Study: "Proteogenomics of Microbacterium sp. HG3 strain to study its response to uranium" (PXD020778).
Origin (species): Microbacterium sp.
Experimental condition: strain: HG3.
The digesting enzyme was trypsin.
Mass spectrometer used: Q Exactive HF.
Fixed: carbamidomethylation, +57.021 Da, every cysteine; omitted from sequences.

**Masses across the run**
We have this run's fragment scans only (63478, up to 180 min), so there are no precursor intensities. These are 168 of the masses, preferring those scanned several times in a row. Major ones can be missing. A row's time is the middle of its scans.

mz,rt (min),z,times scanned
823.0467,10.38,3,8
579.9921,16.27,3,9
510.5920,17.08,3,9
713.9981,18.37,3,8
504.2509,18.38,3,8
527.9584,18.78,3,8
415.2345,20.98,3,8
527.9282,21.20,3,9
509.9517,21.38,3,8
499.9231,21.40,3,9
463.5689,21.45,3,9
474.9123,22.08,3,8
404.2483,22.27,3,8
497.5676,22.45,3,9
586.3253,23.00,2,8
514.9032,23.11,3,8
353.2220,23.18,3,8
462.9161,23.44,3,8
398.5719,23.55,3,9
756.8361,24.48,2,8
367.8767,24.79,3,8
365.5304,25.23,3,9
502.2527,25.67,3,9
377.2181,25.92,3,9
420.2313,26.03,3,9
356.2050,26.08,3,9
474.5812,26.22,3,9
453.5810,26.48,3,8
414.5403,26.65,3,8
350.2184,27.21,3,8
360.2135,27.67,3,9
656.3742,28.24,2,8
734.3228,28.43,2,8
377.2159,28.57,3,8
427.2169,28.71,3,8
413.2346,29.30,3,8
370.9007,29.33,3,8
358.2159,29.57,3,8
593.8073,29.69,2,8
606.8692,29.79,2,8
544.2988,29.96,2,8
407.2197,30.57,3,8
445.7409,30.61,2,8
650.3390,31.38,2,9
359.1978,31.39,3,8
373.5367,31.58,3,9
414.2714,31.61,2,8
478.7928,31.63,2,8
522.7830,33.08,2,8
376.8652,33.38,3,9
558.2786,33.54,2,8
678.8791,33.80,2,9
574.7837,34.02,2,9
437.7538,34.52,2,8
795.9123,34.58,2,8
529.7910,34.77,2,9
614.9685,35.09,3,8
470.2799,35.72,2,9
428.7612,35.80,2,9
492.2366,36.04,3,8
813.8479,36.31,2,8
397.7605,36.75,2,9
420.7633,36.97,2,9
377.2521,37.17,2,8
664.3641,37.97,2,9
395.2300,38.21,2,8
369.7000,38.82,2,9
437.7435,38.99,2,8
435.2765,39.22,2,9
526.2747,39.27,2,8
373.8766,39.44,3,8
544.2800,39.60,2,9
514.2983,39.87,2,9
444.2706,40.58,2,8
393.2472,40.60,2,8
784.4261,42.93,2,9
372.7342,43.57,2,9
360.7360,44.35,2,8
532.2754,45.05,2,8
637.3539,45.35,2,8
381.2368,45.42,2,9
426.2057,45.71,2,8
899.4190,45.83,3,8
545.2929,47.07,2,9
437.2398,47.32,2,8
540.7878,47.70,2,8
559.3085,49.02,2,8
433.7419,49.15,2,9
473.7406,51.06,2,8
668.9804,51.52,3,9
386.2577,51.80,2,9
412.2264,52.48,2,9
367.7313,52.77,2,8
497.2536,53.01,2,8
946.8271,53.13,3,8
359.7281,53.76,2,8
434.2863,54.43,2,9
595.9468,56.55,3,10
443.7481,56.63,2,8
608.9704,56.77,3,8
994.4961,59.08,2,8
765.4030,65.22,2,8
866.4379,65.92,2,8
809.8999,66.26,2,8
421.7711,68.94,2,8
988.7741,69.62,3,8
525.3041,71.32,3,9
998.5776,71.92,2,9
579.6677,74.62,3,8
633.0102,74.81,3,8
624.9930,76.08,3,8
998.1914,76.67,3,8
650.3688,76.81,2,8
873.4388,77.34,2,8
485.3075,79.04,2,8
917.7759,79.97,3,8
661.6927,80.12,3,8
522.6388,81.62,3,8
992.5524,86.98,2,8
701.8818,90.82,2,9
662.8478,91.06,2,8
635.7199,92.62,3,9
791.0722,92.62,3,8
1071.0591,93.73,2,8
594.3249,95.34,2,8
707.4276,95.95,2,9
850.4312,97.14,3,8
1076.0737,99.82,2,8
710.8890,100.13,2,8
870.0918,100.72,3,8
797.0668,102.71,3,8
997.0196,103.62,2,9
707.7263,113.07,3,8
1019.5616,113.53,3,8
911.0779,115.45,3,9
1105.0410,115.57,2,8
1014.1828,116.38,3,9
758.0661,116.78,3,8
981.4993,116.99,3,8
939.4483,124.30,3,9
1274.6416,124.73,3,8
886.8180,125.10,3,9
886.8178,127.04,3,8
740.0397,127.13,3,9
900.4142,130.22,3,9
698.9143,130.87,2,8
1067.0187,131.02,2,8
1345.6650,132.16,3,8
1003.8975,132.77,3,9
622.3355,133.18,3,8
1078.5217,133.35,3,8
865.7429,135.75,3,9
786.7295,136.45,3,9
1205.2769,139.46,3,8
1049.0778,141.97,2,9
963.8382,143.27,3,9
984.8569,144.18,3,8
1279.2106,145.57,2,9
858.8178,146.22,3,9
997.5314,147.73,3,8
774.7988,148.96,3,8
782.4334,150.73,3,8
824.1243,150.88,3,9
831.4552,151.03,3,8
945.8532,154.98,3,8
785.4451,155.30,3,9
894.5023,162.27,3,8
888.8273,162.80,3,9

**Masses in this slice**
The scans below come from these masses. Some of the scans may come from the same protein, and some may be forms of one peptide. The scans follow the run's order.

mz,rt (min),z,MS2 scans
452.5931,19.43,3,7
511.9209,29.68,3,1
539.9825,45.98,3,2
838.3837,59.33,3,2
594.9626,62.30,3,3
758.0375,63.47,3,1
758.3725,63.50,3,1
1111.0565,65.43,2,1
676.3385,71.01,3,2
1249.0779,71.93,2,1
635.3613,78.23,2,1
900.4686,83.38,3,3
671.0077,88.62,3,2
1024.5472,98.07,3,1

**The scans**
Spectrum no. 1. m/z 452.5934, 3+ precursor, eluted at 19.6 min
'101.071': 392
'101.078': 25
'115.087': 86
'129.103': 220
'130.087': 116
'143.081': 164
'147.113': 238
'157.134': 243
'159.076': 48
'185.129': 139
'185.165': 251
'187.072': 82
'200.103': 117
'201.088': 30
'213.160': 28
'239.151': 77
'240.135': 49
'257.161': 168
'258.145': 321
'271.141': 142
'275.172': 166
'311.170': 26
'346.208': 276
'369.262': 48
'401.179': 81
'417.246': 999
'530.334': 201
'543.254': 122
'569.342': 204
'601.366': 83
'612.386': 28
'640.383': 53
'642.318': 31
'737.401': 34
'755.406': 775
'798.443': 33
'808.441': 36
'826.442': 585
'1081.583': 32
Sequence: LVRAEADAIAAQK - high
Fragment assignments: immonium Q = 101.07; int. AA-CO = 115.09; y1-H2O = 129.10; y1-NH3 = 130.09; int. AA = 143.08; y1 = 147.11; int. AI-CO = 157.13; int. AD-CO = 159.08; int. AI = 185.13; a2 = 185.17; int. AD = 187.07; int. AQ = 200.10; int. AE = 201.09; b2 = 213.16; y2-H2O = 257.16; y2-NH3 = 258.15; int. AAQ = 271.14; y2 = 275.17; y3 = 346.21; b3 = 369.26; y4 = 417.25; y5 = 530.33; b5 = 569.34; y6 = 601.37; a6 = 612.39; b6 = 640.38; b7-H2O = 737.40; b7 = 755.41; a8 = 798.44; b8-H2O = 808.44; b8 = 826.44

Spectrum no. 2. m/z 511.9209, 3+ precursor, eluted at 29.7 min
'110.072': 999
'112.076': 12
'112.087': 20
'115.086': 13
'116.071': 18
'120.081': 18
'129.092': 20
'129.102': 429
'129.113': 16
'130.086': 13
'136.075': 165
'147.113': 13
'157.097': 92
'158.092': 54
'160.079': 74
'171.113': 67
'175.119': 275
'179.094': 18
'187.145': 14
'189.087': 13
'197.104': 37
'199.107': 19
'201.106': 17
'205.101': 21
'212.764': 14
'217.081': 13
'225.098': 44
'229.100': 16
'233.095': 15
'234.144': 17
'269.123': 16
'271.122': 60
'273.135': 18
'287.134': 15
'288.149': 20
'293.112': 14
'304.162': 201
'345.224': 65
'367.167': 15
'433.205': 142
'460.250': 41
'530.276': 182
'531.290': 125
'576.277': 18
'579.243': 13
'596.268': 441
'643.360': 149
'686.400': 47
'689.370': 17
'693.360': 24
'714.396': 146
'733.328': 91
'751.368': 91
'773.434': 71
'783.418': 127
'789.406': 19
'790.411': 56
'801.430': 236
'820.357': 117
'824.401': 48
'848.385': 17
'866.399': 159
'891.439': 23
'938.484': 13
Sequence: MRLELASHYEER - high
Fragment assignments: immonium H = 110.07; immonium R-NH3 = 112.09; immonium R = 129.11; immonium Y = 136.08; y1-NH3 = 158.09; y1 = 175.12; int. SH-CO = 197.10; int. SH = 225.10; b2-NH3 = 271.12; y2-NH3 = 287.13; b2 = 288.15; int. YE = 293.11; y2 = 304.16; y5^2 = 367.17; y3 = 433.21; b4 = 530.28; y4-NH3 = 579.24; y4 = 596.27; b5 = 643.36; a6 = 686.40; b6 = 714.40; y5 = 733.33; a7 = 773.43; b7-H2O = 783.42; b7 = 801.43; y6 = 820.36; b8 = 938.48

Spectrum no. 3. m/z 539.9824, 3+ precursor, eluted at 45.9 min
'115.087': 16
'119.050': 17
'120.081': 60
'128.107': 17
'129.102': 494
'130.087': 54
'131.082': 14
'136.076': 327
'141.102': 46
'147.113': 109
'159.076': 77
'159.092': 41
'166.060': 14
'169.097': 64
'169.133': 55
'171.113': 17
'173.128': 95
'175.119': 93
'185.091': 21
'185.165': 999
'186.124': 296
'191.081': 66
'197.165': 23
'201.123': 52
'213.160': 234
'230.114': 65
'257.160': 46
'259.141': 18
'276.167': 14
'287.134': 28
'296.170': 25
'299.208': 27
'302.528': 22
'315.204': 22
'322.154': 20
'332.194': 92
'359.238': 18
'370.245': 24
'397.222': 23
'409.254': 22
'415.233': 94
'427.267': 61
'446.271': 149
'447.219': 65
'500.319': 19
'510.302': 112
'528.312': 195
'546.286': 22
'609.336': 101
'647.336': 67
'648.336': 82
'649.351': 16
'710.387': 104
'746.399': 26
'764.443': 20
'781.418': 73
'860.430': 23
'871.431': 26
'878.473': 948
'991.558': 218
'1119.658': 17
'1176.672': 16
Sequence: LVTGAGKLPATYGLTR - high
Fragment assignments: int. TG-CO = 131.08; immonium Y = 136.08; int. PA-CO = 141.10; int. TG = 159.08; int. PA = 169.10; int. GL = 171.11; int. VT-CO = 173.13; y1 = 175.12; a2 = 185.17; y3-H2O^2 = 186.12; int. VT = 201.12; b2 = 213.16; int. TGA = 230.11; int. AGK = 257.16; y2-NH3 = 259.14; y2 = 276.17; int. TGAG = 287.13; y5-H2O^2 = 296.17; int. GKL = 299.21; int. AGKL = 370.25; y4 = 446.27; y5 = 609.34; y6 = 710.39; y7 = 781.42; y8 = 878.47; y9 = 991.56; y10 = 1119.66; y11 = 1176.67
Likely also present: YWVHNGLVTVDGQK, 3+, precursor 539.28. Ions: y1 = 147.11; y3 = 332.19; y4 = 447.22; y5 = 546.29; y6 = 647.34; y7 = 746.40

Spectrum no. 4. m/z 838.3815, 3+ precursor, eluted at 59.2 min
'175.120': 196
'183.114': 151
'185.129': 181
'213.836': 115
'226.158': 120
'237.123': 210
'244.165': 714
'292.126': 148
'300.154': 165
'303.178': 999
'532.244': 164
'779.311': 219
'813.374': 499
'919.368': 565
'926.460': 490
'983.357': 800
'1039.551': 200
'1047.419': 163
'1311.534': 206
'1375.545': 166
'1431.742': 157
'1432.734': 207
Sequence: IADAEGQQLIVTYQGM[+15.9949]CSGGDQR - high
Fragment assignments: y1 = 175.12; b2 = 185.13; b3 = 300.15; y2 = 303.18; y5 = 532.24; y7 = 779.31; b8 = 813.37; y9-CH4SO = 919.37; b9 = 926.46; y9 = 983.36; b10 = 1039.55; y12-CH4SO = 1311.53; y12 = 1375.55

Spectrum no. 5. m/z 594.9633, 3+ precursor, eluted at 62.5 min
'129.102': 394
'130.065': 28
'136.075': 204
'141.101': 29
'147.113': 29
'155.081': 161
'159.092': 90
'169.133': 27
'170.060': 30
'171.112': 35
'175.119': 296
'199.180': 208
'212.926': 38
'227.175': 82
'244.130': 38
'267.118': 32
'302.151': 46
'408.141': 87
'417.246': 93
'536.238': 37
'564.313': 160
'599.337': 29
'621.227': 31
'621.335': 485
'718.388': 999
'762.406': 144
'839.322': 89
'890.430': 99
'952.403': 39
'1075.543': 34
Sequence: ILKDEYMGDPGFLER - high
Fragment assignments: immonium Y = 136.08; int. PG = 155.08; b3-H2O^2 = 169.13; y1 = 175.12; a2 = 199.18; b2 = 227.18; int. KD = 244.13; int. PGF = 302.15; int. DEY = 408.14; y3 = 417.25; int. KDEY = 536.24; y4 = 564.31; b5 = 599.34; y5 = 621.34; y6 = 718.39; b6 = 762.41; y8 = 890.43

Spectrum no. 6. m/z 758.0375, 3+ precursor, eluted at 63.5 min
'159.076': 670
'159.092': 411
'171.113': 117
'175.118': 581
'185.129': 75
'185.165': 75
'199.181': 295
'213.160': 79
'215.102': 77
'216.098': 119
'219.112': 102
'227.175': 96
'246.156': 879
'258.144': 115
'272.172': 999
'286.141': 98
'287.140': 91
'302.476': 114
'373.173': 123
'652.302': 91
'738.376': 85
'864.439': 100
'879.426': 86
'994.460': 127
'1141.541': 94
Sequence: SAVDATHDFLAEADRNAIEAR - fairly high
Fragment assignments: b2 = 159.08; int. AV = 171.11; y1 = 175.12; int. LA = 185.13; int. VD = 215.10; y2 = 246.16; b3 = 258.14; int. AVD = 286.14; b4 = 373.17; y13^2 = 738.38; y15^2 = 864.44

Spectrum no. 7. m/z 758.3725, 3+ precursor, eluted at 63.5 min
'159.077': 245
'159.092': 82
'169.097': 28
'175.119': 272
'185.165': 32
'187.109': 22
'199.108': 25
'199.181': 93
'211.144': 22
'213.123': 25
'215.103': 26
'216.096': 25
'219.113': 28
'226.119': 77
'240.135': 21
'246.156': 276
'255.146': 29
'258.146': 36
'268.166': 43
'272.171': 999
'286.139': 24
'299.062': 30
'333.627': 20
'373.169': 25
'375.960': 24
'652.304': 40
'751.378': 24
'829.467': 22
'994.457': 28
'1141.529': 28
Sequence: SAVDATHDFLAEADRNAIEAR with an M+1 precursor - fairly high
Fragment assignments: b2 = 159.08; y1 = 175.12; b3-H2O = 240.14; y2 = 246.16; b3 = 258.15; int. AVD = 286.14; b4 = 373.17; y7 = 829.47

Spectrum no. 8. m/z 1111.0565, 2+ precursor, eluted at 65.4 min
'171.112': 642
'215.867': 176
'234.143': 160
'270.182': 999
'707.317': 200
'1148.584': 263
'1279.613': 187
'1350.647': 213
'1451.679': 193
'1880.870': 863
Sequence: GLVAPGSSTTAMLTVQNETESK - fairly high
Fragment assignments: b2 = 171.11; y2 = 234.14; b3 = 270.18; y6 = 707.32; y10 = 1148.58; y11 = 1279.61; y12 = 1350.65; y13 = 1451.68; y18 = 1880.87

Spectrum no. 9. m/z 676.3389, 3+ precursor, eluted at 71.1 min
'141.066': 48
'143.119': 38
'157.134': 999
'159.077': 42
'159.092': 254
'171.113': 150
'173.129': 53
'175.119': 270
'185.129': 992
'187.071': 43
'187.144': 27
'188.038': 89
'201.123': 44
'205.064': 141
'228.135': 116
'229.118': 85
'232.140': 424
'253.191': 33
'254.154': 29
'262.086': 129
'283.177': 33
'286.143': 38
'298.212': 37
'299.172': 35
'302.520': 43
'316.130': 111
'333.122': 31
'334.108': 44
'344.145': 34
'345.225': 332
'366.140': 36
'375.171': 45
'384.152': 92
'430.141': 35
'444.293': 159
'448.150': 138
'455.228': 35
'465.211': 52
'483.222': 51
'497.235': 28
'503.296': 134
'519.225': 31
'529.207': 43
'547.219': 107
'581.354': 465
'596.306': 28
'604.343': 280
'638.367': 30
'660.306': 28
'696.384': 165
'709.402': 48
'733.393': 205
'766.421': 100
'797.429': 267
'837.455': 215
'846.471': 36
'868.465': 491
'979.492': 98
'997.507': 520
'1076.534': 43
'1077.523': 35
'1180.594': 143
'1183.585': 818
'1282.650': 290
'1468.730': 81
Sequence: IAIGGM[+15.9949]GEVWEATDHVIGR - high
Fragment assignments: int. IG-CO = 143.12; a2 = 157.13; int. GE-CO = 159.08; immonium W = 159.09; int. IG = 171.11; y1 = 175.12; b2 = 185.13; int. GE = 187.07; int. EV-CO = 201.12; int. GM[+15.9949] = 205.06; int. IGG = 228.14; int. EV = 229.12; y2 = 232.14; int. GGM[+15.9949] = 262.09; int. GEV = 286.14; b3 = 298.21; int. AIGG = 299.17; int. WE = 316.13; int. M[+15.9949]GE = 334.11; y3 = 345.23; int. IGGM[+15.9949] = 375.17; y4 = 444.29; y5 = 581.35; y6 = 696.38; y7 = 797.43; y8 = 868.47; y9-H2O = 979.49; y9 = 997.51; y10 = 1183.59; y11 = 1282.65; y13 = 1468.73
Likely also present: RPLAEAAGALDDLETGSALR, 3+, precursor 676.02. Ions: y5 = 503.30; y6 = 604.34; b6 = 638.37; b7 = 709.40; b8 = 766.42; b9 = 837.46; y8 = 846.47; b12 = 1180.59

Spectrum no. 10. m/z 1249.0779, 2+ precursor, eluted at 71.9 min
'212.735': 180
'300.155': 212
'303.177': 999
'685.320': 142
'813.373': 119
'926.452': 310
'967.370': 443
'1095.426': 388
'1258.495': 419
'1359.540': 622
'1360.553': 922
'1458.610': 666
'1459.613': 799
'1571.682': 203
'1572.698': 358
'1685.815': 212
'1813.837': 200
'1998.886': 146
Against scan 4, this peptide measures about 15.98 Da lighter. Recurring here: scan 4's b3, b8, b9 and y2. Moved by the same mass: scan 4's y9 to 967.37, y12 to 1359.54.
Sequence: IADAEGQQLIVTYQGMCSGGDQR - fairly high
Fragment assignments: b3 = 300.16; y2 = 303.18; b7 = 685.32; b8 = 813.37; b9 = 926.45; y9 = 967.37; y10 = 1095.43; y11 = 1258.50; y12 = 1359.54; y12 M+1 = 1360.55; y13 = 1458.61; y13 M+1 = 1459.61; y14 = 1571.68; y14 M+1 = 1572.70

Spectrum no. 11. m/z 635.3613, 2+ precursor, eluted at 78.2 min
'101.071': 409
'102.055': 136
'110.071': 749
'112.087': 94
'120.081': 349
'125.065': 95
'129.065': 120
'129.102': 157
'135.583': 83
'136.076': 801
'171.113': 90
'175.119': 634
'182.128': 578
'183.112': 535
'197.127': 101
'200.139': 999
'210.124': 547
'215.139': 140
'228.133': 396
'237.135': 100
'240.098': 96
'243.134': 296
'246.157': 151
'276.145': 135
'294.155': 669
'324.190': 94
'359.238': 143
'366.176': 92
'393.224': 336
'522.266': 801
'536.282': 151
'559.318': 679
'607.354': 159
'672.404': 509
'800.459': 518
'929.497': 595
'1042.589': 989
Sequence: QVLEQIAELAR - high
Fragment assignments: a1 = 101.07; immonium E = 102.06; immonium R-NH3 = 112.09; y1 = 175.12; a2 = 200.14; b2-H2O = 210.12; int. LE-CO = 215.14; b2 = 228.13; int. LE = 243.13; y2 = 246.16; b3-NH3 = 324.19; y3 = 359.24; y5 = 559.32; y6 = 672.40; y7 = 800.46; y8 = 929.50; y9 = 1042.59

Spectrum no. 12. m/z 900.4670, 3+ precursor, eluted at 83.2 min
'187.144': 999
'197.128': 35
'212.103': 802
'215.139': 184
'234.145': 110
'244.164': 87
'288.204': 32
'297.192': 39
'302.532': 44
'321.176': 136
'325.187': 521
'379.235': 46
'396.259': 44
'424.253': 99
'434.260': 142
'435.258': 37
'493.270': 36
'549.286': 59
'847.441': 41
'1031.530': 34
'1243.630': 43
Sequence: TIPNLVNVSSERAQDDLANLDLSSK - fairly high
Fragment assignments: a2 = 187.14; b2-H2O = 197.13; int. PN = 212.10; b2 = 215.14; y2 = 234.15; y3 = 321.18; int. IPN = 325.19; int. PNLV = 424.25; y4 = 434.26; y5 = 549.29; y8 = 847.44

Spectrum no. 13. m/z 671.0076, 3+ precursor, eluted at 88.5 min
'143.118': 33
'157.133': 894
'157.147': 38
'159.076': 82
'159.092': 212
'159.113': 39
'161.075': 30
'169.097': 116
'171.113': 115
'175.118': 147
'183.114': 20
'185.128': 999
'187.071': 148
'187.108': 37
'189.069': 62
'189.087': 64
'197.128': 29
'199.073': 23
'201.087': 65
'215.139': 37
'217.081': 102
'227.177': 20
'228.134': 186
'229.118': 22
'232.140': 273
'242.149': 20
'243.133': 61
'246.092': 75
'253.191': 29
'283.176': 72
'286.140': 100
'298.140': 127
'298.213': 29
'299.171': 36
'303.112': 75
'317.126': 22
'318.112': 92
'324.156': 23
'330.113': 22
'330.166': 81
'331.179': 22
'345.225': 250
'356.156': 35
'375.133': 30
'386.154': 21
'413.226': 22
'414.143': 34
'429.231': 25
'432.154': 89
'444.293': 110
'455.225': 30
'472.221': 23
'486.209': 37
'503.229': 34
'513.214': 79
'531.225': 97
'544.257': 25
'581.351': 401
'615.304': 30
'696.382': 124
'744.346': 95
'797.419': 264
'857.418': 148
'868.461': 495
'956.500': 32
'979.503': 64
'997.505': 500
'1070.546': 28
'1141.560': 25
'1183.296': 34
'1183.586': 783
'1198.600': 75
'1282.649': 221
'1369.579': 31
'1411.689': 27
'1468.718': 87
Against scan 9, this peptide measures about 15.99 Da lighter. The peaks in common include that scan's y5, y6, y7, y8, y9, y10, y11 and y13.
Sequence: IAIGGMGEVWEATDHVIGR - high
Fragment assignments: int. IG-CO = 143.12; a2 = 157.13; int. GE-CO = 159.08; immonium W = 159.09; int. GM-CO = 161.08; int. IG = 171.11; y1 = 175.12; b2 = 185.13; int. GE = 187.07; int. GM = 189.07; int. TD-CO = 189.09; int. TD-H2O = 199.07; int. EA = 201.09; int. TD = 217.08; int. IGG = 228.13; int. EV = 229.12; y2 = 232.14; int. AIG = 242.15; int. GGM = 246.09; int. GEV = 286.14; b3 = 298.21; int. AIGG = 299.17; int. GGMG = 303.11; int. MGE = 318.11; y3 = 345.23; int. GMGE = 375.13; y4 = 444.29; int. GEVW = 472.22; y5 = 581.35; y6 = 696.38; y7 = 797.42; y8 = 868.46; y9-H2O = 979.50; y9 = 997.51; y10 = 1183.59; y11 = 1282.65; y12 = 1411.69; y13 = 1468.72

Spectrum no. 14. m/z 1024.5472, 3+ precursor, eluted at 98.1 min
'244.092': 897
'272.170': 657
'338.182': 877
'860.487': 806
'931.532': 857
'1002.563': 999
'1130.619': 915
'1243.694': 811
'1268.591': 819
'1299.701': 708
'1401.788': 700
Sequence: DGALSADKTLDIVAQTASALQAAHAAGLVHR - fairly high
Fragment assignments: b3 = 244.09; y8 = 860.49; y9 = 931.53; y10 = 1002.56; y11 = 1130.62; y12 = 1243.69; b13 = 1299.70; y14 = 1401.79

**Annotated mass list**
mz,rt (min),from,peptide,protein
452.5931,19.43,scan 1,LVRAEADAIAAQK,-
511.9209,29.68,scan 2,MRLELASHYEER,-
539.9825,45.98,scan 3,LVTGAGKLPATYGLTR,-
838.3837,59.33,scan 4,IADAEGQQLIVTYQGM[+15.9949]CSGGDQR,non-specific serine/threonine protein kinase (A0A4Y4B424)
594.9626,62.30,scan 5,ILKDEYMGDPGFLER,non-specific serine/threonine protein kinase (A0A4Y4B424)
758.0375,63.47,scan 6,SAVDATHDFLAEADRNAIEAR,-
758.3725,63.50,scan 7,SAVDATHDFLAEADRNAIEAR with an M+1 precursor,-
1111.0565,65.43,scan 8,GLVAPGSSTTAMLTVQNETESK,-
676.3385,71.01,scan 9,IAIGGM[+15.9949]GEVWEATDHVIGR,non-specific serine/threonine protein kinase (A0A4Y4B424)
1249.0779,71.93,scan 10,IADAEGQQLIVTYQGMCSGGDQR,non-specific serine/threonine protein kinase (A0A4Y4B424)
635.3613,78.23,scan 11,QVLEQIAELAR,-
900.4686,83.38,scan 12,TIPNLVNVSSERAQDDLANLDLSSK,-
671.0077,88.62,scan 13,IAIGGMGEVWEATDHVIGR,non-specific serine/threonine protein kinase (A0A4Y4B424)
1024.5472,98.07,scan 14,DGALSADKTLDIVAQTASALQAAHAAGLVHR,non-specific serine/threonine protein kinase (A0A4Y4B424)

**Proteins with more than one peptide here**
- Scans 4, 5, 9, 10, 13 and 14: 4 peptides of non-specific serine/threonine protein kinase (MLI01_01250, A0A4Y4B424, Microbacterium maritypicum). These scans cover residues 19-37, 43-57, 105-135 and 529-551 of its 578 residues.